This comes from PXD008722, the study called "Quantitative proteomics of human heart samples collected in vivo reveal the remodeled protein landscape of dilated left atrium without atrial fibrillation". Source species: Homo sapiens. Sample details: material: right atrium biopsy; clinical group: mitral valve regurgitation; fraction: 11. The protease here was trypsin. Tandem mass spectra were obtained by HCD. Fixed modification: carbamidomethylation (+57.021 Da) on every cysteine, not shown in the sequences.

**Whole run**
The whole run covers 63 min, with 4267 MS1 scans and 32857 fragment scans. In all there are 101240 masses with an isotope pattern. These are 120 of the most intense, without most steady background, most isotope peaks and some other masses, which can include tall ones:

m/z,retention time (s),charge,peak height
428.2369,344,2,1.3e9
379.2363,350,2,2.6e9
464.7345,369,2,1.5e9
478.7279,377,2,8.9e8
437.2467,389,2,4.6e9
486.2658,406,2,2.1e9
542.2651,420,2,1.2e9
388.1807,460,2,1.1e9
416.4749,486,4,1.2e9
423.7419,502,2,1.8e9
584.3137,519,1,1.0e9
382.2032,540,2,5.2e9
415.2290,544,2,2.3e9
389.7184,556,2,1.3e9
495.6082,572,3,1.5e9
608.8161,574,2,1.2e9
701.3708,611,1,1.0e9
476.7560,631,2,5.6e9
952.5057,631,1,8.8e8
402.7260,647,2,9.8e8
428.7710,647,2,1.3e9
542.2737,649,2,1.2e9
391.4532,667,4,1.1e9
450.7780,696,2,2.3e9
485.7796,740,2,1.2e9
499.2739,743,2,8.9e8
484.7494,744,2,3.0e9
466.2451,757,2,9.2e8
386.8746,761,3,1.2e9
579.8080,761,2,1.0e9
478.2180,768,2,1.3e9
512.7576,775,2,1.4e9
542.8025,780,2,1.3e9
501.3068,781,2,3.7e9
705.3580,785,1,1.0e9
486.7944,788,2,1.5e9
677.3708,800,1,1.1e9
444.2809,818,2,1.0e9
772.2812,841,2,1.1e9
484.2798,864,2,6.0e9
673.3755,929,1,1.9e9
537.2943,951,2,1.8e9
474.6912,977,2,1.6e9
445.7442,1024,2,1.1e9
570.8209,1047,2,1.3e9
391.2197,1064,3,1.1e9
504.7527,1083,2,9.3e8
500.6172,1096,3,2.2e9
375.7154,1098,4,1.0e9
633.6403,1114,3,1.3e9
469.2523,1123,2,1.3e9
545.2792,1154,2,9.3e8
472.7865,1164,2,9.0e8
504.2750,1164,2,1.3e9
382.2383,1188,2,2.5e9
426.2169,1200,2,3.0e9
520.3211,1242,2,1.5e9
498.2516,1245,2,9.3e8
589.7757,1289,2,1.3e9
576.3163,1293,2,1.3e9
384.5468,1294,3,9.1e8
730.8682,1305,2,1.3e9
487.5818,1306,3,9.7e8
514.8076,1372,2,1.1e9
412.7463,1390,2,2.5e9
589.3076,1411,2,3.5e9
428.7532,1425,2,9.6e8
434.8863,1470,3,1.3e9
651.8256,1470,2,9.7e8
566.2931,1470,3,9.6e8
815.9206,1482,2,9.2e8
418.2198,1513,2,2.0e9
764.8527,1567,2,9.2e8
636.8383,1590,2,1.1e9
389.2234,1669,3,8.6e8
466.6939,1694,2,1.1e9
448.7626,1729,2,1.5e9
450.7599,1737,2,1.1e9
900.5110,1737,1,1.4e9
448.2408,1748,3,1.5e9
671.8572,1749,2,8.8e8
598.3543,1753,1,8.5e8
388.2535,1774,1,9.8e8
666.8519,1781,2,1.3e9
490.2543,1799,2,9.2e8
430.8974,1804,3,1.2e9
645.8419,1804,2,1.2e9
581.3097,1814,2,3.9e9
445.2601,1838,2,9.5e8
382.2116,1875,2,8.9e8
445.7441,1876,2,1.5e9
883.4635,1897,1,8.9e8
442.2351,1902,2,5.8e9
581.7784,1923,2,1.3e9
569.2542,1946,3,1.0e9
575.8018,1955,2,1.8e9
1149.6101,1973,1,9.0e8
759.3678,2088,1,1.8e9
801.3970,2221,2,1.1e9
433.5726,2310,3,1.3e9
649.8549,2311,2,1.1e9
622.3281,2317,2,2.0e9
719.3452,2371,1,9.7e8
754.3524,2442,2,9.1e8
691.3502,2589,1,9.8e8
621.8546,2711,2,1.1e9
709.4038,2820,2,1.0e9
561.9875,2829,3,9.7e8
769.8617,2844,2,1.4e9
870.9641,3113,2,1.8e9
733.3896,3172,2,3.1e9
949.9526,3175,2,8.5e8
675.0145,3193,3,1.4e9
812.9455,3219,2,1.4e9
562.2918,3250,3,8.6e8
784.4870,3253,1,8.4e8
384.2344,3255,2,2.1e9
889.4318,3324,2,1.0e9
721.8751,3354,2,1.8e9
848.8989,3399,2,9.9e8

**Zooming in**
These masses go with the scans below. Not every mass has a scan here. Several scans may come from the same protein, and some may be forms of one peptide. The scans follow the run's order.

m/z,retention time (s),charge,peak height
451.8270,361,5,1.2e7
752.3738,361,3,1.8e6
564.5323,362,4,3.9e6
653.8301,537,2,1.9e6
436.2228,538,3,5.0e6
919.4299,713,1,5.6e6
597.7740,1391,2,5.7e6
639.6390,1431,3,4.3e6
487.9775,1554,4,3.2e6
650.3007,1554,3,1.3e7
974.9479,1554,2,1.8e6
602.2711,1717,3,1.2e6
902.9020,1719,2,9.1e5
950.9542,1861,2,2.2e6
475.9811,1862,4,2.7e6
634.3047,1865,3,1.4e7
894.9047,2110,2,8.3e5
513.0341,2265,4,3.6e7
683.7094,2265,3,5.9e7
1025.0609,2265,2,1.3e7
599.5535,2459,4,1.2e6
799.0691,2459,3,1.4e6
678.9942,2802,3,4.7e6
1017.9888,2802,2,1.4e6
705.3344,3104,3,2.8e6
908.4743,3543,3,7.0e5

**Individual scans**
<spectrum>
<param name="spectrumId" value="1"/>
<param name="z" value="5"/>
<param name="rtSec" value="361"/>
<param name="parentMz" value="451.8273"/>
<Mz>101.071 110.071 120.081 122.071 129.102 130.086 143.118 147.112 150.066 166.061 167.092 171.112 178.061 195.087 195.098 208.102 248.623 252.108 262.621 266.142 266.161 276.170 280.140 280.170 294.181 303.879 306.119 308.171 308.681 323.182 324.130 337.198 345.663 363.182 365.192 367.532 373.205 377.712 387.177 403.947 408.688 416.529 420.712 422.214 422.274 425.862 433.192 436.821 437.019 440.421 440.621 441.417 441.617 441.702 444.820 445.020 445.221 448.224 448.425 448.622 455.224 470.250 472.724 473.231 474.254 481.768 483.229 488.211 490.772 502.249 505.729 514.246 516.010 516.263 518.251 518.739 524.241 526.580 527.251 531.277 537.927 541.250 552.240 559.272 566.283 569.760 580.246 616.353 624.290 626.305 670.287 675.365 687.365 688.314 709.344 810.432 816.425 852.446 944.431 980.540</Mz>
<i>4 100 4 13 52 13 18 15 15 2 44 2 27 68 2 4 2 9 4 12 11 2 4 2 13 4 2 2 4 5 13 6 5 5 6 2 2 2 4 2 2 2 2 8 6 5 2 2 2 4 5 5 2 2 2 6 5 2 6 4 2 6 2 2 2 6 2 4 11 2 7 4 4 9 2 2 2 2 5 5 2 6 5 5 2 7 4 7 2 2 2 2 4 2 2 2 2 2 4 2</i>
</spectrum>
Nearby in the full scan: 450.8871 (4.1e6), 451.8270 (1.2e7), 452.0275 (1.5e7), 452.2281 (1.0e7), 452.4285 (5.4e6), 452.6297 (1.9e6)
Proposed peptides:
1. GHGLGHGHEQQHGLGHGHKFK - 0.99
Protein: Kininogen-1 (KNG1, P01042)
Interpreted peaks: {"imm. Q": 101.071, "imm. H": 110.071, "imm. F": 120.081, "y(1)-H2O": 129.102, "y(1)-NH3": 130.086, "internal-GL-CO": 143.118, "y(1)": 147.112, "a(2)": 167.092, "internal-GL": 171.112, "b(2)": 195.087, "b(3)": 252.108, "internal-HK": 266.161, "y(2)-H2O": 276.170, "b(6)++": 280.140, "y(4)++": 280.170, "y(2)": 294.181, "internal-GHE-H2O": 306.119, "internal-HGL": 308.171, "y(5)++": 308.681, "internal-GHK": 323.182, "internal-GHE": 324.130, "a(4)": 337.198, "b(4)": 365.192, "y(10)+++": 373.205, "b(5)": 422.214, "y(3)": 422.274, "b(12)+++": 425.862, "y(20)^5": 440.421, "y(20)^5 isotope": 440.621, "b(9)++": 441.702, "parent-H2O^5": 448.224, "parent-NH3^5": 448.425, "parent-NH3^5 isotope": 448.622, "internal-GHKF": 470.250, "y(9)++": 490.772, "b(10)++": 505.729, "a(6)": 531.277, "b(6)": 559.272, "y(15)+++": 566.283, "b(11)++": 569.760, "y(5)": 616.353, "y(12)++": 687.365, "y(7)": 810.432, "y(9)": 980.540}

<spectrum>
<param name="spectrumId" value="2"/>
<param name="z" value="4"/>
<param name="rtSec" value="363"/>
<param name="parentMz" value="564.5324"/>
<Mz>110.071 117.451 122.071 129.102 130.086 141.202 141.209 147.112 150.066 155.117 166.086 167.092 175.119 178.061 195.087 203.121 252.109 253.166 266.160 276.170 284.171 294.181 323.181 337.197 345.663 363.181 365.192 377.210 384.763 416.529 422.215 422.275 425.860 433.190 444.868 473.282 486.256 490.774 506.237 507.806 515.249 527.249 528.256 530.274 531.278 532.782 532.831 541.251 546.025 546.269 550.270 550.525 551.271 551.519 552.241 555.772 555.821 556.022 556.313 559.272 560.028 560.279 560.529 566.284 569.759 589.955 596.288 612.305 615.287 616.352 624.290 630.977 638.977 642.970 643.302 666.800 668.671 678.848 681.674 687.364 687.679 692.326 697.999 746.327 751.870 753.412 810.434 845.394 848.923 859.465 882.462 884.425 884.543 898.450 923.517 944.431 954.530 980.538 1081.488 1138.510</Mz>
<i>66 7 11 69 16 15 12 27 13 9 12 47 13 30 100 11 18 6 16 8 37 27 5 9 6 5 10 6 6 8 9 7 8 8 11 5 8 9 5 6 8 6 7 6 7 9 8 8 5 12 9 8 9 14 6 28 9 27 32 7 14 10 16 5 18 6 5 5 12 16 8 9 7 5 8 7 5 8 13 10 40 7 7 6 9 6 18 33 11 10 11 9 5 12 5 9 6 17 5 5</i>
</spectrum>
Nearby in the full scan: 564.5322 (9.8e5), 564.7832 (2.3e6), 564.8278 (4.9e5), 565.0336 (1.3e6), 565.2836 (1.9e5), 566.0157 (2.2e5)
Same neutral mass as scan 1, in a different charge state and at about the same time. Recurring here: scan 1's y(2), y(3), y(5), y(7), y(9), y(9)++, y(12)++ and y(15)+++.
Proposed peptides:
1. GHGLGHGHEQQHGLGHGHKFK - 0.99
Protein: Kininogen-1 (KNG1, P01042)
Interpreted peaks: {"imm. H": 110.071, "y(1)-H2O": 129.102, "y(1)-NH3": 130.086, "y(1)": 147.112, "a(2)": 167.092, "b(2)": 195.087, "b(3)": 252.109, "internal-HK": 266.160, "y(2)-H2O": 276.170, "y(2)": 294.181, "internal-GHK": 323.181, "a(4)": 337.197, "b(4)": 365.192, "y(6)++": 377.210, "b(5)": 422.215, "y(3)": 422.275, "b(12)+++": 425.860, "b(13)+++": 444.868, "y(9)++": 490.774, "a(6)": 531.278, "b(6)": 559.272, "parent-H2O++++": 560.028, "parent-NH3++++": 560.279, "parent-NH3++++ isotope": 560.529, "y(15)+++": 566.284, "b(11)++": 569.759, "y(5)": 616.352, "y(17)+++": 630.977, "b(13)++": 666.800, "y(18)+++": 668.671, "y(12)-NH3++": 678.848, "y(12)++": 687.364, "y(19)+++": 687.679, "y(6)": 753.412, "y(7)": 810.434, "y(15)++": 848.923, "y(8)": 923.517, "y(9)": 980.538, "b(11)": 1138.510}

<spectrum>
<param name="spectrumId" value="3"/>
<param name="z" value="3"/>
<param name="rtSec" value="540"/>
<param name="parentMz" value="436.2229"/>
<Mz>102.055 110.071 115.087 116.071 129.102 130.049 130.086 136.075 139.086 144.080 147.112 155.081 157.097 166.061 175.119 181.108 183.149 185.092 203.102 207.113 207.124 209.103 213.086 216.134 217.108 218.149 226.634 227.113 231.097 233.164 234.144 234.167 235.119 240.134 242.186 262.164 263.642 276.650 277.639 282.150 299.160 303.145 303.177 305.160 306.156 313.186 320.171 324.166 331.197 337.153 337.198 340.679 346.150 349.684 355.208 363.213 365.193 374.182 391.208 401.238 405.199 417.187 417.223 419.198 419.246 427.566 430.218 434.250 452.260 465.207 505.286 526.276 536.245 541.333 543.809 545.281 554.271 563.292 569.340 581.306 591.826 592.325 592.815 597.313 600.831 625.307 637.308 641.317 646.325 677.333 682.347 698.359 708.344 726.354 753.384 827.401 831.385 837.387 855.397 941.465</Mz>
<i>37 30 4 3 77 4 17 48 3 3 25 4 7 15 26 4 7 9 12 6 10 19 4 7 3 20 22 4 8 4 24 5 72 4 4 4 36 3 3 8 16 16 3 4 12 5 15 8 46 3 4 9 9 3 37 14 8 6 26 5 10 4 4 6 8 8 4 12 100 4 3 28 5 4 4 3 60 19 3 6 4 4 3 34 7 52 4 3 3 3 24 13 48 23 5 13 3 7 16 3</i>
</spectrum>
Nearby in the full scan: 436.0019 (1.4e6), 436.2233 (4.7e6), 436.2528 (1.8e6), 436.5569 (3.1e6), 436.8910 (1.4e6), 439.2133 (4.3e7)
Proposed peptides:
1. YRAYATEPHAK - 0.99
Protein: Troponin I, cardiac muscle (TNNI3, P19429)
Interpreted peaks: {"imm. E": 102.055, "imm. H": 110.071, "y(1)-H2O": 129.102, "y(1)-NH3": 130.086, "imm. Y": 136.075, "y(1)": 147.112, "internal-HA-CO": 181.108, "internal-TE-CO": 203.102, "internal-PH-CO": 207.124, "internal-HA": 209.103, "internal-TE-H2O": 213.086, "y(2)": 218.149, "y(4)++": 226.634, "internal-TE": 231.097, "internal-PH": 235.119, "b(4)++": 277.639, "y(5)-H2O++": 282.150, "b(2)-NH3": 303.145, "y(8)+++": 306.156, "b(2)": 320.171, "y(3)-H2O": 337.198, "y(3)": 355.208, "a(3)": 363.213, "b(3)-NH3": 374.182, "b(3)": 391.208, "b(7)-H2O++": 419.198, "parent-H2O+++": 430.218, "y(4)-H2O": 434.250, "y(4)": 452.260, "internal-TEPH": 465.207, "a(4)": 526.276, "b(4)": 554.271, "y(5)-H2O": 563.292, "y(5)": 581.306, "a(5)": 597.313, "b(5)": 625.307, "y(6)": 682.347, "a(6)": 698.359, "b(6)-H2O": 708.344, "b(6)": 726.354, "y(7)": 753.384, "a(7)": 827.401, "b(7)-H2O": 837.387, "b(7)": 855.397}

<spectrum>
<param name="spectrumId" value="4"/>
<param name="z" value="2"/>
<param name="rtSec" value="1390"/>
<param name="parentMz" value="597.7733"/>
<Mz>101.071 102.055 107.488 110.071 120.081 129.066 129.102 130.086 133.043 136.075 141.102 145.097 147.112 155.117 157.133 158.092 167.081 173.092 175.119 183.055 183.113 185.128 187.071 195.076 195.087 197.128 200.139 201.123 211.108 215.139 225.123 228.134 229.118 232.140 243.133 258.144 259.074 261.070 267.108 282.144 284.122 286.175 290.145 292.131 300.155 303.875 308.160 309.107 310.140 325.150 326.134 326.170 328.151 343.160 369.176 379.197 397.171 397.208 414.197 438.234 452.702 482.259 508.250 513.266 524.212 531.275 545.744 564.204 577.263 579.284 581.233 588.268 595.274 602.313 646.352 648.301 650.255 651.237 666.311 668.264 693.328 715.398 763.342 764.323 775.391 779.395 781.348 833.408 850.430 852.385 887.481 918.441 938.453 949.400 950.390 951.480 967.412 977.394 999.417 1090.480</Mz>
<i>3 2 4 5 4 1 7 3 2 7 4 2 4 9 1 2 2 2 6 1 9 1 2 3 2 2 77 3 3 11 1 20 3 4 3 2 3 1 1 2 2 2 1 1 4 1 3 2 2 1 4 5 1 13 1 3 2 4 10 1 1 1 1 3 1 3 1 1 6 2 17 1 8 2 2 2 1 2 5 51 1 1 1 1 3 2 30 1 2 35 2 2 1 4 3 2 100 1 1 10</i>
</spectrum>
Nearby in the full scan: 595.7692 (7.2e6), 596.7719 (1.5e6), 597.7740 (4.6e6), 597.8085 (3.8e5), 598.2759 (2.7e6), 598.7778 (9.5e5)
Proposed peptides:
1. NIDALSGM(+31.99)EGR - 0.90
Protein: Troponin I, cardiac muscle (TNNI3, P19429)
Interpreted peaks: {"imm. E": 102.055, "internal-AL-CO": 157.133, "y(1)-NH3": 158.092, "y(1)": 175.119, "internal-LS-H2O": 183.113, "internal-AL": 185.128, "internal-DA": 187.071, "a(2)": 200.139, "internal-LS": 201.123, "b(2)-NH3": 211.108, "b(2)": 228.134, "internal-ID": 229.118, "y(2)": 232.140, "internal-LSG": 258.144, "internal-IDA": 300.155, "b(3)-H2O": 325.150, "b(3)-NH3": 326.134, "b(3)": 343.160, "b(4)-NH3": 397.171, "b(4)": 414.197, "y(4)": 524.212, "y(5)-NH3": 564.204, "y(5)": 581.233, "y(6)-H2O": 650.255, "y(6)-NH3": 651.237, "y(6)": 668.264, "y(7)-H2O": 763.342, "y(7)-NH3": 764.323, "y(7)": 781.348, "y(8)": 852.385, "y(9)-H2O": 949.400, "y(9)-NH3": 950.390, "y(9)": 967.412}

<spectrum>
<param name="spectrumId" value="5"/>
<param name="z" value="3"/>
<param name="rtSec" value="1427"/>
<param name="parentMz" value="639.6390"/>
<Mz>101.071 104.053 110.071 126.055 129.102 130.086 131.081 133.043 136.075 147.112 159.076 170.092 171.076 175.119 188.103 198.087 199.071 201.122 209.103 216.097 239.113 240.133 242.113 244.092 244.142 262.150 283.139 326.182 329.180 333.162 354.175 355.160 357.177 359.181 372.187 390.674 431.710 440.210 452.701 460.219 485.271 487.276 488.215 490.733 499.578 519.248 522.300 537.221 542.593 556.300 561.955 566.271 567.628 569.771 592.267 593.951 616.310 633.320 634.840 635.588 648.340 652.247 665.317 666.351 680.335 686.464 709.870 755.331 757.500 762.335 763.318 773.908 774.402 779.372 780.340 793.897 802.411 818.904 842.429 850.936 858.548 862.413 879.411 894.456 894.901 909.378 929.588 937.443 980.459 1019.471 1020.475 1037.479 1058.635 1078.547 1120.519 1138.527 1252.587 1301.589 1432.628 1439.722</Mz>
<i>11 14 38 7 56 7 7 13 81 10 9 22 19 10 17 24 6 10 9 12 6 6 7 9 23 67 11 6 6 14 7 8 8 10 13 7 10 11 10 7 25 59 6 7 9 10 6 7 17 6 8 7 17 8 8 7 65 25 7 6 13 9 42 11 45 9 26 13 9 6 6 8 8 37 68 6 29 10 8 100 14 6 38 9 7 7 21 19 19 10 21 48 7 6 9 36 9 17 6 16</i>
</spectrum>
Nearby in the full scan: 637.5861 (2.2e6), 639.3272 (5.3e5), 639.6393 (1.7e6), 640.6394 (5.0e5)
Proposed peptides:
1. KGADIMYTGTVDCW(+15.99)RK - 0.75
Protein: ADP/ATP translocase 1 (SLC25A4, P12235) (or a close relative), if the peptide is right
Interpreted peaks: {"imm. M": 104.053, "y(1)-H2O": 129.102, "y(1)-NH3": 130.086, "internal-TG-CO": 131.081, "imm. C(cam)": 133.043, "imm. Y": 136.075, "y(1)": 147.112, "internal-TG": 159.076, "internal-TV": 201.122, "b(3)-NH3": 240.133, "internal-GAD": 244.092, "y(4)++": 333.162, "b(4)-H2O": 354.175, "b(4)-NH3": 355.160, "internal-GADI": 357.177, "internal-W(+15.99)R": 359.181, "b(4)": 372.187, "y(5)++": 390.674, "b(8)-H2O++": 431.710, "y(6)++": 440.210, "b(9)-H2O++": 460.219, "b(5)": 485.271, "y(3)-H2O": 487.276, "y(7)++": 490.733, "y(8)++": 519.248, "y(9)++": 569.771, "b(6)": 616.310, "y(4)": 665.317, "y(5)-NH3": 763.318, "b(7)": 779.372, "y(5)": 780.340, "b(8)-H2O": 862.413, "y(6)": 879.411, "y(15)++": 894.901, "b(9)": 937.443, "y(7)": 980.459, "y(8)-H2O": 1019.471, "b(10)-H2O": 1020.475, "y(8)": 1037.479, "y(9)": 1138.527, "b(12)": 1252.587, "y(10)": 1301.589, "y(11)": 1432.628}

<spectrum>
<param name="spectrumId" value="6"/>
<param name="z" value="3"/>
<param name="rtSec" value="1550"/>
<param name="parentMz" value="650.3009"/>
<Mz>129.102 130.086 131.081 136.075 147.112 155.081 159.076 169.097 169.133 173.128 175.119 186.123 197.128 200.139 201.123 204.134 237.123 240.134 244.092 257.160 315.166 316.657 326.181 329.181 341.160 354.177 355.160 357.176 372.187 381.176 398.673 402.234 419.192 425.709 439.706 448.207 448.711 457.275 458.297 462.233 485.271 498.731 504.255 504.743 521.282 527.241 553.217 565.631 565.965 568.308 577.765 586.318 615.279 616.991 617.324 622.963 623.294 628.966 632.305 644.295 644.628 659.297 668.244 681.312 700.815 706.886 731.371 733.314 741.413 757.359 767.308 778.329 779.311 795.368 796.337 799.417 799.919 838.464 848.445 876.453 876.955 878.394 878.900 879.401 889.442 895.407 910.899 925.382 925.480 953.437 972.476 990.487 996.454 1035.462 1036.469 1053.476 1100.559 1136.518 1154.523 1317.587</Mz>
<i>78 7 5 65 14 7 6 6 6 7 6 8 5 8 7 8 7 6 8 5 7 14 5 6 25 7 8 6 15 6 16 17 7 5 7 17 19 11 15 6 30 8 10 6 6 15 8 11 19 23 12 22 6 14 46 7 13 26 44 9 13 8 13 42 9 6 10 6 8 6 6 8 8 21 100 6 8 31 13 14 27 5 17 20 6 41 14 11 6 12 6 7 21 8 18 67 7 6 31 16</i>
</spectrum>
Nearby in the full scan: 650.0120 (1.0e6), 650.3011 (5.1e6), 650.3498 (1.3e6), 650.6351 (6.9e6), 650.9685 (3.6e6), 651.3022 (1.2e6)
Proposed peptides:
1. KGADIM(+15.99)YTGTVDCW(+31.99)RK - 0.90
Protein: ADP/ATP translocase 1 (SLC25A4, P12235) (or a close relative)
Interpreted peaks: {"y(1)-H2O": 129.102, "y(1)-NH3": 130.086, "internal-TG-CO": 131.081, "imm. Y": 136.075, "y(1)": 147.112, "internal-TG": 159.076, "b(2)-NH3": 169.097, "internal-TV-CO": 173.128, "b(2)": 186.123, "internal-TV": 201.123, "b(3)-NH3": 240.134, "internal-GAD": 244.092, "b(3)": 257.160, "b(6)++": 316.657, "y(4)++": 341.160, "b(4)-H2O": 354.177, "b(4)-NH3": 355.160, "internal-GADI": 357.176, "b(4)": 372.187, "y(5)++": 398.673, "b(8)-H2O++": 439.706, "y(6)++": 448.207, "b(8)++": 448.711, "a(5)": 457.275, "b(5)": 485.271, "y(7)++": 498.731, "y(3)-NH3": 504.255, "y(3)": 521.282, "y(8)++": 527.241, "b(6)-CH4SO": 568.308, "y(9)++": 577.765, "b(6)-NH3": 615.279, "parent-CH4SO+++": 628.966, "b(6)": 632.305, "parent-H2O+++": 644.295, "parent-NH3+++": 644.628, "y(10)++": 659.297, "y(4)": 681.312, "b(7)-CH4SO": 731.371, "y(5)-NH3": 779.311, "b(7)": 795.368, "y(5)": 796.337, "y(15)-CH4SO++": 878.900, "y(15)-CH4SO++ isotope": 879.401, "b(9)-CH4SO": 889.442, "y(6)": 895.407, "y(15)++": 910.899, "b(9)": 953.437, "b(10)-CH4SO": 990.487, "y(7)": 996.454, "y(8)-H2O": 1035.462, "b(10)-H2O": 1036.469, "y(8)": 1053.476, "b(11)-NH3": 1136.518, "y(9)": 1154.523, "y(10)": 1317.587}

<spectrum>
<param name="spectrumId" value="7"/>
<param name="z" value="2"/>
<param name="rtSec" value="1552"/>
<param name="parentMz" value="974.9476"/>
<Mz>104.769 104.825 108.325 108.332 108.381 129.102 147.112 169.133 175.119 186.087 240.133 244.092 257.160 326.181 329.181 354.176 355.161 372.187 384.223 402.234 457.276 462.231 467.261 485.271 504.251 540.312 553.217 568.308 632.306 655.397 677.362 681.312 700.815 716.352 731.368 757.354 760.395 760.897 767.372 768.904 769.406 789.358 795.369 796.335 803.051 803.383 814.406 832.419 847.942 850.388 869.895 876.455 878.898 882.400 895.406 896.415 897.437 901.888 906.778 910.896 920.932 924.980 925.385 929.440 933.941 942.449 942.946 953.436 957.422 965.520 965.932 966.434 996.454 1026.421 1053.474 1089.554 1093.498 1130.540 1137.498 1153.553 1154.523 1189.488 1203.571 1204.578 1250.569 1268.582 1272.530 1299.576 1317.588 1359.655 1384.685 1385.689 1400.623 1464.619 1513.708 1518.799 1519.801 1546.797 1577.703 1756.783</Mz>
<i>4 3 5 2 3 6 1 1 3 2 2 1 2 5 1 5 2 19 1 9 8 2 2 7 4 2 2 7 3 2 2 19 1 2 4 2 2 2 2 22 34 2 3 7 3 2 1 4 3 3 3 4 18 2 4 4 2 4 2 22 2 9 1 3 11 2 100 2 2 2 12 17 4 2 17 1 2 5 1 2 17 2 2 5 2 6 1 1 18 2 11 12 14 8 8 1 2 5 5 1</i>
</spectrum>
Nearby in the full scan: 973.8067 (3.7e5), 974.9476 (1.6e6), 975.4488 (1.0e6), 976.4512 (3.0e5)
Same neutral mass as scan 6, at another charge and at about the same time. The peaks in common include that scan's y(4), y(5), y(6), y(7), y(8), y(9), y(10) and y(15)++.
Proposed peptides:
1. KGADIM(+15.99)YTGTVDCW(+31.99)RK - 0.90
Protein: ADP/ATP translocase 1 (SLC25A4, P12235) (or a close relative)
Interpreted peaks: {"y(1)-H2O": 129.102, "y(1)": 147.112, "b(3)-NH3": 240.133, "internal-GAD": 244.092, "b(3)": 257.160, "b(4)-H2O": 354.176, "b(4)-NH3": 355.161, "b(4)": 372.187, "a(5)": 457.276, "b(5)-H2O": 467.261, "b(5)": 485.271, "y(3)-NH3": 504.251, "b(6)-CH4SO": 568.308, "b(6)": 632.306, "y(4)": 681.312, "b(7)-CH4SO": 731.368, "y(12)-CH4SO++": 757.354, "a(7)": 767.372, "y(12)++": 789.358, "b(7)": 795.369, "y(5)": 796.335, "b(8)-CH4SO": 832.419, "y(15)-CH4SO++": 878.898, "y(6)": 895.406, "b(8)": 896.415, "b(15)++": 901.888, "y(15)++": 910.896, "parent-CH4SO++": 942.946, "b(9)": 953.436, "parent-H2O++": 965.932, "parent-NH3++": 966.434, "y(7)": 996.454, "y(8)": 1053.474, "b(11)-CH4SO": 1089.554, "y(9)-NH3": 1137.498, "b(11)": 1153.553, "y(9)": 1154.523, "b(12)-CH4SO": 1204.578, "b(12)-H2O": 1250.569, "b(12)": 1268.582, "y(10)-H2O": 1299.576, "y(10)": 1317.588, "y(11)-CH4SO": 1400.623, "y(11)": 1464.619, "y(12)-CH4SO": 1513.708, "y(12)": 1577.703, "y(15)-CH4SO": 1756.783}

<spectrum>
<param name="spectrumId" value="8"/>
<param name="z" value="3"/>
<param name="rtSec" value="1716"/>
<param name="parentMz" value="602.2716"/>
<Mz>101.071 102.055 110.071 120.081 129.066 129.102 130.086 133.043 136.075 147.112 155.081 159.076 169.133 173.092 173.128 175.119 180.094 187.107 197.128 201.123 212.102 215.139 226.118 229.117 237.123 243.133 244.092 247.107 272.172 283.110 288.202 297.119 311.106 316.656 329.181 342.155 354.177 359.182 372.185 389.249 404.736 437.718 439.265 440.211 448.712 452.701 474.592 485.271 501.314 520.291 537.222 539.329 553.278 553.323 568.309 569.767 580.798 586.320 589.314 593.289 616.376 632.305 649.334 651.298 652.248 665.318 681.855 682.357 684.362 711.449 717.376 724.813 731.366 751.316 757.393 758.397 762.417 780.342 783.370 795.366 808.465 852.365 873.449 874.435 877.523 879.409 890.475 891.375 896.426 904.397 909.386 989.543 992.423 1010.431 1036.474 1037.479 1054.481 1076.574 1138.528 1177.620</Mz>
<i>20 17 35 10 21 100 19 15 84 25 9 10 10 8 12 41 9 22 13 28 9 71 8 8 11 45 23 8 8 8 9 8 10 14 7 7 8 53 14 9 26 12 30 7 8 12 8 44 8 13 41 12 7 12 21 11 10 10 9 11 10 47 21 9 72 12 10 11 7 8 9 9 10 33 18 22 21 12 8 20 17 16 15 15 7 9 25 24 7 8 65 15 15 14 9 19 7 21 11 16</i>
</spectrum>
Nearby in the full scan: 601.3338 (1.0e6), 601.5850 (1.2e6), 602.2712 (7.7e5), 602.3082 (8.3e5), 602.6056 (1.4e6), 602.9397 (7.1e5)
Against scan 7, this peptide measures about 144.09 Da lighter. Recurring here: scan 7's b(4), b(5), b(6) and b(7). Shifted by that mass: that scan's y(4) to 537.222 (y(3) here), y(5) to 652.248 (y(4) here), y(6) to 751.316 (y(5) here), y(7) to 852.365 (y(6) here), y(8) to 909.386 (y(7) here).
Proposed peptides:
1. KGADIM(+15.99)YTGTVDCW(+15.99)R - 0.90
Protein: ADP/ATP translocase 1 (SLC25A4, P12235) (or a close relative)
Interpreted peaks: {"b(3)-H2O++": 120.081, "imm. C(cam)": 133.043, "imm. Y": 136.075, "y(1)": 175.119, "internal-GAD": 244.092, "b(6)++": 316.656, "b(4)-H2O": 354.177, "y(2)-H2O": 359.182, "b(4)": 372.185, "b(8)++": 448.712, "b(5)": 485.271, "y(3)": 537.222, "b(6)-CH4SO": 568.309, "b(6)": 632.305, "y(4)": 652.248, "b(7)-CH4SO": 731.366, "y(5)": 751.316, "b(7)": 795.366, "y(6)": 852.365, "y(7)-H2O": 891.375, "y(7)": 909.386, "y(8)-H2O": 992.423, "y(8)": 1010.431, "b(10)-H2O": 1036.474, "b(10)": 1054.481}

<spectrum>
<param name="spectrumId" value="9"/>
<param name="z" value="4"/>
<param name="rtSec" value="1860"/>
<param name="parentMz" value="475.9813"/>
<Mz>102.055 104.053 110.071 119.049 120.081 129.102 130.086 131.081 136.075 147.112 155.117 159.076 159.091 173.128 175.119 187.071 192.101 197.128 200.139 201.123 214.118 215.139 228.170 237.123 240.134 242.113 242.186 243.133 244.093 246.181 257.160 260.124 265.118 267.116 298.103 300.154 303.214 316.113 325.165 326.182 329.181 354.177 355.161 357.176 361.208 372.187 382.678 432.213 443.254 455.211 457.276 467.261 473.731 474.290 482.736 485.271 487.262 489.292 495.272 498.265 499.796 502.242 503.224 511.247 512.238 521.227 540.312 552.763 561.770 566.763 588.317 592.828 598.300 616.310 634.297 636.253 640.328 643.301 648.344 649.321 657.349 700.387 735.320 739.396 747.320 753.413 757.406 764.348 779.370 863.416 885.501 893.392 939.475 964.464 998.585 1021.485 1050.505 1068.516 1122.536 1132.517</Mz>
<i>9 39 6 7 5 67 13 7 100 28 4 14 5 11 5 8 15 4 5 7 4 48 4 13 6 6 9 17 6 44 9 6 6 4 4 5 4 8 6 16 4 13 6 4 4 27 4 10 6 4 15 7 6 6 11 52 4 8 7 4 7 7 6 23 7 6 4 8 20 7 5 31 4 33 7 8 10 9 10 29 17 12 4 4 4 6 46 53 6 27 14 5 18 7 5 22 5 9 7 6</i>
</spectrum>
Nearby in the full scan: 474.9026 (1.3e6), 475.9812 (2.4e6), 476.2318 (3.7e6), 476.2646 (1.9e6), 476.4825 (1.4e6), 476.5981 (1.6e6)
Relative to scan 7, the neutral mass is about 47.98 Da lighter. The peaks in common include that scan's b(3), b(4), b(5) and y(1).
Proposed peptides:
1. KGADIMYTGTVDCWRK - 0.99
Protein: ADP/ATP translocase 1 (SLC25A4, P12235) (or a close relative)
Interpreted peaks: {"imm. M": 104.053, "b(3)-H2O++": 120.081, "y(1)-H2O": 129.102, "y(1)-NH3": 130.086, "internal-TG-CO": 131.081, "imm. Y": 136.075, "y(1)": 147.112, "internal-TG": 159.076, "imm. W": 159.091, "internal-TV-CO": 173.128, "internal-AD": 187.071, "internal-TV": 201.123, "internal-YT-CO": 237.123, "b(3)-NH3": 240.134, "internal-TGT-H2O": 242.113, "internal-GAD": 244.093, "b(3)": 257.160, "internal-TGT": 260.124, "internal-YT": 265.118, "y(2)": 303.214, "y(4)++": 325.165, "b(4)-H2O": 354.177, "b(4)-NH3": 355.161, "internal-GADI": 357.176, "b(4)": 372.187, "y(5)++": 382.678, "y(6)++": 432.213, "a(5)": 457.276, "b(5)-H2O": 467.261, "y(7)-H2O++": 473.731, "y(7)++": 482.736, "b(5)": 485.271, "y(3)": 489.292, "y(8)-H2O++": 502.242, "y(8)++": 511.247, "y(9)-H2O++": 552.763, "y(9)++": 561.770, "a(6)": 588.317, "b(6)-H2O": 598.300, "b(6)": 616.310, "y(10)-H2O++": 634.297, "y(10)++": 643.301, "y(4)": 649.321, "y(5)-NH3": 747.320, "y(5)": 764.348, "b(7)": 779.370, "y(6)": 863.416, "y(7)": 964.464, "y(8)": 1021.485, "y(9)": 1122.536}
Probably co-isolated: LEGELKGPELDVK (3+), giving b(2) 243.133, y(2) 246.181, b(3) 300.154, y(3) 361.208, y(4) 474.290, y(6) 700.387, y(7) 757.406, y(8) 885.501, y(9) 998.585

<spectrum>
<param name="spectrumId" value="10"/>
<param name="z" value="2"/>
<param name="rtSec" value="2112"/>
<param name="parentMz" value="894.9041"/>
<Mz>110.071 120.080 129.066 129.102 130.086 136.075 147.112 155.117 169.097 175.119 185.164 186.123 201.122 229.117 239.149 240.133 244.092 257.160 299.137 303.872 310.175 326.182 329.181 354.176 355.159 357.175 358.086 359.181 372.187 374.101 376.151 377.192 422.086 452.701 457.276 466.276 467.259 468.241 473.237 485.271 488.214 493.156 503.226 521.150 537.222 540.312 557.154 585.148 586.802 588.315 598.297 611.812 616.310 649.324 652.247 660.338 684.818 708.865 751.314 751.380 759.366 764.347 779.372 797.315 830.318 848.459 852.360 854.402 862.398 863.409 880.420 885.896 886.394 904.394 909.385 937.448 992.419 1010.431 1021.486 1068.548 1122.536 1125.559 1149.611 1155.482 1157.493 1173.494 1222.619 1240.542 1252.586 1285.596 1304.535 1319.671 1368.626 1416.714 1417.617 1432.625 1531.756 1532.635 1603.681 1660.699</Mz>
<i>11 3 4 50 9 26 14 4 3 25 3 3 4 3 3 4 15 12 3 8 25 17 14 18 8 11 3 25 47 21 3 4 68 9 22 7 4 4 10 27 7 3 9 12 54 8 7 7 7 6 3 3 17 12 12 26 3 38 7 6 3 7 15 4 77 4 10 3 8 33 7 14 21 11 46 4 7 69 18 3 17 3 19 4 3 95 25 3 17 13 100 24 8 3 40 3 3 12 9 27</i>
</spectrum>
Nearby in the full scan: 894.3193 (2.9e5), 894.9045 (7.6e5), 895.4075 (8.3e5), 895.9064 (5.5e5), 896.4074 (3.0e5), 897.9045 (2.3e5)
Relative to scan 8, this peptide measures about 16.00 Da lighter. The peaks in common include scan 8's b(5), y(1), y(3), y(4), y(5), y(6), y(7) and y(8). Moved by the same mass: that scan's b(6) to 616.310, b(7) to 779.372.
Proposed peptides:
1. KGADIMYTGTVDCW(+15.99)R - 0.90
Protein: ADP/ATP translocase 1 (SLC25A4, P12235) (or a close relative)
Interpreted peaks: {"internal-GA": 129.066, "imm. Y": 136.075, "b(2)-NH3": 169.097, "y(1)": 175.119, "b(2)": 186.123, "internal-TV": 201.122, "internal-DI": 229.117, "b(3)-H2O": 239.149, "b(3)-NH3": 240.133, "internal-GAD": 244.092, "b(3)": 257.160, "b(4)-H2O": 354.176, "b(4)-NH3": 355.159, "internal-GADI": 357.175, "y(2)-H2O": 359.181, "b(4)": 372.187, "y(2)": 377.192, "a(5)": 457.276, "b(5)-H2O": 467.259, "b(5)-NH3": 468.241, "b(5)": 485.271, "y(3)": 537.222, "a(6)": 588.315, "b(6)-H2O": 598.297, "b(6)": 616.310, "y(4)": 652.247, "y(5)": 751.314, "a(7)": 751.380, "b(7)": 779.372, "y(6)": 852.360, "b(8)": 880.420, "parent-H2O++": 885.896, "parent-NH3++": 886.394, "y(7)": 909.385, "b(9)": 937.448, "y(8)-H2O": 992.419, "y(8)": 1010.431, "y(9)-H2O": 1155.482, "y(9)": 1173.494, "b(12)": 1252.586, "y(10)": 1304.535, "y(11)": 1417.617, "y(12)": 1532.635, "y(13)": 1603.681, "y(14)": 1660.699}

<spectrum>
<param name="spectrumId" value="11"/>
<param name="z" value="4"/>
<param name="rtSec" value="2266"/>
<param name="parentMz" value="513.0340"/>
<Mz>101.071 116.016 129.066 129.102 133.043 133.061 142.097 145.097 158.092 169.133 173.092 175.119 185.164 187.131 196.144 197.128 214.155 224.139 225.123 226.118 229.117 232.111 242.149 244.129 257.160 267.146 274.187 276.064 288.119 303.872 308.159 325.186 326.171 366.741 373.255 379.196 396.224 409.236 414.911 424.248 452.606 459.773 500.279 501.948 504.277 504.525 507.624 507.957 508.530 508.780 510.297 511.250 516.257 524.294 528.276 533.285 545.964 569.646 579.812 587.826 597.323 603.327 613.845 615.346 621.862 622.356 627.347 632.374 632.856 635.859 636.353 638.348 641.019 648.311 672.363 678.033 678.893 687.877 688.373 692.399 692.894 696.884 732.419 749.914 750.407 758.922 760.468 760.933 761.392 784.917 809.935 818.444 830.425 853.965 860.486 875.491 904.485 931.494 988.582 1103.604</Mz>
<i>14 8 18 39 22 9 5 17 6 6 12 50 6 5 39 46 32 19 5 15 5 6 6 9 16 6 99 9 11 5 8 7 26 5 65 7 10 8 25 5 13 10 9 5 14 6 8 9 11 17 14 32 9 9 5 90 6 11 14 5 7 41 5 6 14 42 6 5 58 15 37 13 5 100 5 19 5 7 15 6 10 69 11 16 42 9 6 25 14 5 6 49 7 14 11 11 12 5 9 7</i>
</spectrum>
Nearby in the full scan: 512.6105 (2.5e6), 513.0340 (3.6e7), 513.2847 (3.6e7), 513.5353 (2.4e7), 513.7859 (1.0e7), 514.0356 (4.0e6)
Proposed peptides:
1. QITADKQYK(+42.05)GIIDCVVR - 0.85
Protein: ADP/ATP translocase 2 (SLC25A5, P05141)
Interpreted peaks: {"a(1)": 101.071, "imm. C(cam)": 133.043, "internal-TA-CO": 145.097, "y(1)-NH3": 158.092, "internal-TA": 173.092, "y(1)": 175.119, "y(3)++": 187.131, "a(2)": 214.155, "b(2)-H2O": 224.139, "b(2)-NH3": 225.123, "internal-ID": 229.117, "b(2)": 242.149, "internal-DK": 244.129, "y(2)-NH3": 257.160, "y(4)++": 267.146, "y(2)": 274.187, "internal-DC": 276.064, "internal-TAD": 288.119, "b(3)-H2O": 325.186, "b(3)-NH3": 326.171, "y(3)": 373.255, "b(4)-H2O": 396.224, "y(12)+++": 507.624, "y(12)+++ isotope": 507.957, "parent-H2O++++": 508.530, "parent-NH3++++": 508.780, "b(5)-H2O": 511.250, "y(4)-NH3": 516.257, "y(4)": 533.285, "y(13)+++": 545.964, "y(14)+++": 569.646, "b(10)-NH3++": 579.812, "y(15)+++": 603.327, "y(10)++": 632.856, "b(11)-H2O++": 635.859, "b(11)-NH3++": 636.353, "y(16)+++": 641.019, "y(5)": 648.311, "y(11)-H2O++": 687.877, "y(11)-NH3++": 688.373, "b(12)-H2O++": 692.399, "b(12)-NH3++": 692.894, "y(11)++": 696.884, "b(13)-H2O++": 749.914, "b(13)-NH3++": 750.407, "b(13)++": 758.922, "y(12)++": 760.933, "y(6)": 761.392, "y(13)-NH3++": 809.935, "y(13)++": 818.444, "b(14)-NH3++": 830.425, "y(14)++": 853.965, "y(15)++": 904.485, "y(8)": 931.494}

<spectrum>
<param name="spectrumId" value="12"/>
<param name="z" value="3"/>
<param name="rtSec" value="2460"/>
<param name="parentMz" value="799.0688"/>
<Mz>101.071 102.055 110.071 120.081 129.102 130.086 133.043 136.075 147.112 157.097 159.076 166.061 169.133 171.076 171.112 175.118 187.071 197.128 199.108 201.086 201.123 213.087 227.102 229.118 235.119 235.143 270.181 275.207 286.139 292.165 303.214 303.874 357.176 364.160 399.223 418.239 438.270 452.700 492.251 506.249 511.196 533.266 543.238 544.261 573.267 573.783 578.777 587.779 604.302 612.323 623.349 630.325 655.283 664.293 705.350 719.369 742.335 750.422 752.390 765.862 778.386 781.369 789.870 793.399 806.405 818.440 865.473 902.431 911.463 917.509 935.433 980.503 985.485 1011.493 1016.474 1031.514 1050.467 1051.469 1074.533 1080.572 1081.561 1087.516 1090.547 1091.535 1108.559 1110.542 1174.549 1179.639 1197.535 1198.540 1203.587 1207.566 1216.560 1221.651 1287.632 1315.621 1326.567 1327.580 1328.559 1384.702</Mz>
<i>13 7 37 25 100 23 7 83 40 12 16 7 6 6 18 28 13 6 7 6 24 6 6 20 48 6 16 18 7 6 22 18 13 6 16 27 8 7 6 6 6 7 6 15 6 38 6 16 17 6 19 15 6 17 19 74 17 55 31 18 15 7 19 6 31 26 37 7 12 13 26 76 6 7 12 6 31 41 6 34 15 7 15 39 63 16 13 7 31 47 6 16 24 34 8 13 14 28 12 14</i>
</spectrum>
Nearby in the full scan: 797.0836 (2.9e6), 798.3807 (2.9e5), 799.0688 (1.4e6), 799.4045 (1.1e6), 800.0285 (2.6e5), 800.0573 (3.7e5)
Proposed peptides:
1. KLGQSLDCNAEVYVVPW(+31.99)EKK - 0.85
Protein: Kininogen-1 (KNG1, P01042)
Interpreted peaks: {"imm. Q": 101.071, "imm. E": 102.055, "y(1)-H2O": 129.102, "y(1)-NH3": 130.086, "imm. C(cam)": 133.043, "imm. Y": 136.075, "y(1)": 147.112, "y(2)": 275.207, "b(10)++": 544.261, "internal-PW(+31.99)EK": 573.267, "y(4)-H2O": 604.302, "y(5)": 719.369, "parent-NH3+++": 793.399, "y(6)": 818.440, "b(8)": 902.431, "y(7)": 917.509, "b(9)": 1016.474, "y(8)": 1080.572, "b(10)": 1087.516, "y(9)": 1179.639, "b(11)-H2O": 1198.540, "b(11)": 1216.560, "a(12)": 1287.632, "b(12)": 1315.621}

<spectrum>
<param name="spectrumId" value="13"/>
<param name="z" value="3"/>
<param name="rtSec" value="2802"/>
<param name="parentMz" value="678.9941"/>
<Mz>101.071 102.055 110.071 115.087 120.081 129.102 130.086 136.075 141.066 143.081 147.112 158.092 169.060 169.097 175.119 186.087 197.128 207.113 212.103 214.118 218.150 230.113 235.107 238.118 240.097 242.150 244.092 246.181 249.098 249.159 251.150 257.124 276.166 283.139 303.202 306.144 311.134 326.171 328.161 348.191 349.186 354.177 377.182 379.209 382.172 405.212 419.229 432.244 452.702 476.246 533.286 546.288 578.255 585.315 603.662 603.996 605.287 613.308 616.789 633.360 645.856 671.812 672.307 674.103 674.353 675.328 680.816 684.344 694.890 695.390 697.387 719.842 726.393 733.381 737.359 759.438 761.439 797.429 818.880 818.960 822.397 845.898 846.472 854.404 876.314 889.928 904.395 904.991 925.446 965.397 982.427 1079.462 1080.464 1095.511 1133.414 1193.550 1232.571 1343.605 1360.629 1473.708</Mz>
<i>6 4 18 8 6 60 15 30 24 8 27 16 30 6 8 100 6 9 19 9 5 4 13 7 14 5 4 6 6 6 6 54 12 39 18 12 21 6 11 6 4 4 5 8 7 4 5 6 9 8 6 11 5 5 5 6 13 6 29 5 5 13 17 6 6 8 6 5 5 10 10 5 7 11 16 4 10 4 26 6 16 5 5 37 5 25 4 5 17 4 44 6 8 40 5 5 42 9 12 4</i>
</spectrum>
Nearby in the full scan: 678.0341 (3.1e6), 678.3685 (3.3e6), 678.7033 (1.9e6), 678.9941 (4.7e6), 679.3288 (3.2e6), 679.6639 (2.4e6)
Proposed peptides:
1. ANAAAYLQHLCFENEGVK - 0.99
Protein: Splicing regulator ARVCF (ARVCF, O00192)
Interpreted peaks: {"imm. Q": 101.071, "imm. E": 102.055, "imm. H": 110.071, "internal-AA-CO": 115.087, "imm. F": 120.081, "y(1)-H2O": 129.102, "y(1)-NH3": 130.086, "imm. Y": 136.075, "internal-AA": 143.081, "y(1)": 147.112, "a(2)": 158.092, "b(2)-NH3": 169.060, "b(2)": 186.087, "internal-AY-CO": 207.113, "internal-AAA": 214.118, "internal-AY": 235.107, "b(3)-NH3": 240.097, "internal-LQ": 242.150, "internal-EN": 244.092, "y(2)": 246.181, "internal-HL": 251.150, "b(3)": 257.124, "y(3)": 303.202, "internal-AAY": 306.144, "b(4)-NH3": 311.134, "b(4)": 328.161, "internal-AYL": 348.191, "internal-AAAY": 377.182, "internal-LQH": 379.209, "b(5)-NH3": 382.172, "internal-YLQ": 405.212, "internal-AAYL": 419.229, "y(4)": 432.244, "internal-AYLQ": 476.246, "y(5)": 546.288, "y(10)++": 616.789, "b(12)-NH3++": 672.307, "y(6)": 675.328, "y(12)++": 737.359, "y(7)": 822.397, "y(14)-NH3++": 845.898, "y(14)++": 854.404, "y(15)++": 889.928, "y(16)++": 925.446, "y(8)-NH3": 965.397, "y(8)": 982.427, "y(9)": 1095.511, "y(10)": 1232.571, "b(12)-NH3": 1343.605, "y(12)": 1473.708}

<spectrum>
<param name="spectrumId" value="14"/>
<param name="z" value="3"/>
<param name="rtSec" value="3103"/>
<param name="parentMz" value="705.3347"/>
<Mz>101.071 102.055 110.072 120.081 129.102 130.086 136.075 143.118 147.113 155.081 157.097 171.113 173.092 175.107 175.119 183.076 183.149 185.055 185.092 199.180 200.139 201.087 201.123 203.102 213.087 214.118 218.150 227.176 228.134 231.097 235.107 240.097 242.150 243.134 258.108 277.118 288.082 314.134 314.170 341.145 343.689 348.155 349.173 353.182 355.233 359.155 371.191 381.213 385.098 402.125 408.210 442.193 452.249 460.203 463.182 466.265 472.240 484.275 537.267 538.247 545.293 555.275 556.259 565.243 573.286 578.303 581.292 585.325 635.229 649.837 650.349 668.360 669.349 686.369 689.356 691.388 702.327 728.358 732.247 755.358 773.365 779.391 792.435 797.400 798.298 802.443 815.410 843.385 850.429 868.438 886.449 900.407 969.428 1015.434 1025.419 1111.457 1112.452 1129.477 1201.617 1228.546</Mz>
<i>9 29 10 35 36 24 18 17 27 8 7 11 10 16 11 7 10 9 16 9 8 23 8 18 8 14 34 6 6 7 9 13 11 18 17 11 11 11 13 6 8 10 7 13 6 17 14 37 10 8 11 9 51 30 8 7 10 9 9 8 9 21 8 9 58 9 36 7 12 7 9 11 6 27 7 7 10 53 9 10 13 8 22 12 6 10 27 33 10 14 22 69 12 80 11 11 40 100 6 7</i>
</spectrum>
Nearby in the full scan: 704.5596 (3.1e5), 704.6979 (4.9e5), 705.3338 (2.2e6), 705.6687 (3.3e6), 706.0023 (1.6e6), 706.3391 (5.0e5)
Proposed peptides: no peptide assigned

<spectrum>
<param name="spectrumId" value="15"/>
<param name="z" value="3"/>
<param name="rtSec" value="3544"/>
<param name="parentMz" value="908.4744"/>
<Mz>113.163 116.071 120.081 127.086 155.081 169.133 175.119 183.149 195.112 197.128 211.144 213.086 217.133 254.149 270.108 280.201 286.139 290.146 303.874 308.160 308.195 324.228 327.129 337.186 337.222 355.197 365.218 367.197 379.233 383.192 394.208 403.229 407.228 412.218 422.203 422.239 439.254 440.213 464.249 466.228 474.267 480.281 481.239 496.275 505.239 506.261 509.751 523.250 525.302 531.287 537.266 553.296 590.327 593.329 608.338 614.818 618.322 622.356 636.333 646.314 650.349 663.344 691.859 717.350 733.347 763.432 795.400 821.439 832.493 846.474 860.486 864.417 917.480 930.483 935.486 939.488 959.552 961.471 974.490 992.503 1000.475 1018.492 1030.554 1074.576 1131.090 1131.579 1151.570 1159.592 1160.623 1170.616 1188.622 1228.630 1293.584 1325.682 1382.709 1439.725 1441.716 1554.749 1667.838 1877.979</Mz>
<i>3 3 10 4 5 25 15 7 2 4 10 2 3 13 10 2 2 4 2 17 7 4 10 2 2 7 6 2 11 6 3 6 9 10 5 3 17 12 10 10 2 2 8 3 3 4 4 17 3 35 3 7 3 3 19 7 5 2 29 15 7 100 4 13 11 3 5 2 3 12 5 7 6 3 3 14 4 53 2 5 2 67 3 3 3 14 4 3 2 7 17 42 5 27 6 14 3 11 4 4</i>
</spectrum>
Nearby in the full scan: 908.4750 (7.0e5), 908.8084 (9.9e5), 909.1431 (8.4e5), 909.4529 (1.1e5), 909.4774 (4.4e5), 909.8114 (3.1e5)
Proposed peptides:
1. (-17.03)-QVPVGPDGLPLLDGGPPLGPFADGALDR - 0.99
Protein: Splicing regulator ARVCF (ARVCF, O00192)
Interpreted peaks: {"imm. F": 120.081, "internal-GP-CO": 127.086, "internal-GP": 155.081, "internal-VP-CO": 169.133, "y(1)": 175.119, "internal-LP-CO": 183.149, "internal-PP": 195.112, "internal-VP": 197.128, "internal-LP": 211.144, "internal-PD": 213.086, "internal-PVG": 254.149, "internal-GPD": 270.108, "internal-DGL": 286.139, "y(2)": 290.146, "b(3)": 308.160, "internal-PPL": 308.195, "internal-LPL": 324.228, "internal-GPDG": 327.129, "internal-GPPL": 365.218, "a(4)": 379.233, "internal-PDGL": 383.192, "y(3)": 403.229, "b(4)": 407.228, "internal-PLLD": 439.254, "b(5)": 464.249, "internal-PVGPD": 466.228, "y(4)": 474.267, "y(9)++": 481.239, "internal-PLLDG": 496.275, "y(10)++": 509.751, "internal-PVGPDG": 523.250, "y(5)": 531.287, "internal-PLLDGG": 553.296, "internal-PDGLPL": 593.329, "y(12)++": 614.818, "y(6)": 646.314, "y(13)++": 663.344, "y(14)++": 691.859, "y(7)": 717.350, "b(8)": 733.347, "y(8)": 864.417, "y(19)-H2O++": 930.483, "y(19)++": 939.488, "y(9)": 961.471, "y(10)-H2O": 1000.475, "y(10)": 1018.492, "y(11)": 1131.579, "y(12)": 1228.630, "y(13)": 1325.682, "y(14)": 1382.709, "y(15)": 1439.725, "y(16)": 1554.749, "y(17)": 1667.838, "y(19)": 1877.979}

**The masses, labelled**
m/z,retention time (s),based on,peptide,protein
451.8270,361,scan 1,GHGLGHGHEQQHGLGHGHKFK,KNG1
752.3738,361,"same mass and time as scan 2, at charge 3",GHGLGHGHEQQHGLGHGHKFK,KNG1
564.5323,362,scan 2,GHGLGHGHEQQHGLGHGHKFK,KNG1
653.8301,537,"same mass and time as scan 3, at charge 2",YRAYATEPHAK,TNNI3
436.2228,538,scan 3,YRAYATEPHAK,TNNI3
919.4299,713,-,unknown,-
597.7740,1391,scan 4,NIDALSGM(+31.99)EGR,TNNI3
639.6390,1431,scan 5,KGADIMYTGTVDCW(+15.99)RK (uncertain),"SLC25A4 (or a close relative), if the peptide is right"
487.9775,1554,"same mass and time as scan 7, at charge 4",KGADIM(+15.99)YTGTVDCW(+31.99)RK,SLC25A4 (or a close relative)
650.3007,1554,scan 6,KGADIM(+15.99)YTGTVDCW(+31.99)RK,SLC25A4 (or a close relative)
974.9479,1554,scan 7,KGADIM(+15.99)YTGTVDCW(+31.99)RK,SLC25A4 (or a close relative)
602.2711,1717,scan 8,KGADIM(+15.99)YTGTVDCW(+15.99)R,SLC25A4 (or a close relative)
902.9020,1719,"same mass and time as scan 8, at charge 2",KGADIM(+15.99)YTGTVDCW(+15.99)R,SLC25A4 (or a close relative)
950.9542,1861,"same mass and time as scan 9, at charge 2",KGADIMYTGTVDCWRK,SLC25A4 (or a close relative)
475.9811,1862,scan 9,KGADIMYTGTVDCWRK,SLC25A4 (or a close relative)
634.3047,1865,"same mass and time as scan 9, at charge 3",KGADIMYTGTVDCWRK,SLC25A4 (or a close relative)
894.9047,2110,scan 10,KGADIMYTGTVDCW(+15.99)R,SLC25A4 (or a close relative)
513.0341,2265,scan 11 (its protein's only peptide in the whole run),QITADKQYK(+42.05)GIIDCVVR,SLC25A5 (rests on one peptide)
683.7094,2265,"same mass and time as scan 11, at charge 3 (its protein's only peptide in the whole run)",QITADKQYK(+42.05)GIIDCVVR,SLC25A5 (rests on one peptide)
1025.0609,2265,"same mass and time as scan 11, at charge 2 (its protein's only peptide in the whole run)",QITADKQYK(+42.05)GIIDCVVR,SLC25A5 (rests on one peptide)
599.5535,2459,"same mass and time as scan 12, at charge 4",KLGQSLDCNAEVYVVPW(+31.99)EKK,KNG1
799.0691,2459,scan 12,KLGQSLDCNAEVYVVPW(+31.99)EKK,KNG1
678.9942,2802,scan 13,ANAAAYLQHLCFENEGVK,ARVCF
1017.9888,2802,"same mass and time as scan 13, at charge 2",ANAAAYLQHLCFENEGVK,ARVCF
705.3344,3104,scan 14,unknown,-
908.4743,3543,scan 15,(-17.03)-QVPVGPDGLPLLDGGPPLGPFADGALDR,ARVCF

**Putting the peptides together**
- Scans 1, 2 and 12: 2 peptides of Kininogen-1 (KNG1, P01042). These scans cover residues 344-363 and 458-478 of its 644 residues.
- Scans 3 and 4: 2 peptides of Troponin I, cardiac muscle (TNNI3, P19429). These scans cover residues 26-36 and 194-204 of its 210 residues.
- Scans 6, 7, 8, 9 and 10: 2 peptides of ADP/ATP translocase 1 (SLC25A4, P12235). These scans cover residues 245-260 of its 298 residues. Each could also come from a close relative. Scan 5 may belong here too.
- Scans 13 and 15: 2 peptides of Splicing regulator ARVCF (ARVCF, O00192). These scans cover residues 138-165 and 376-393 of its 962 residues.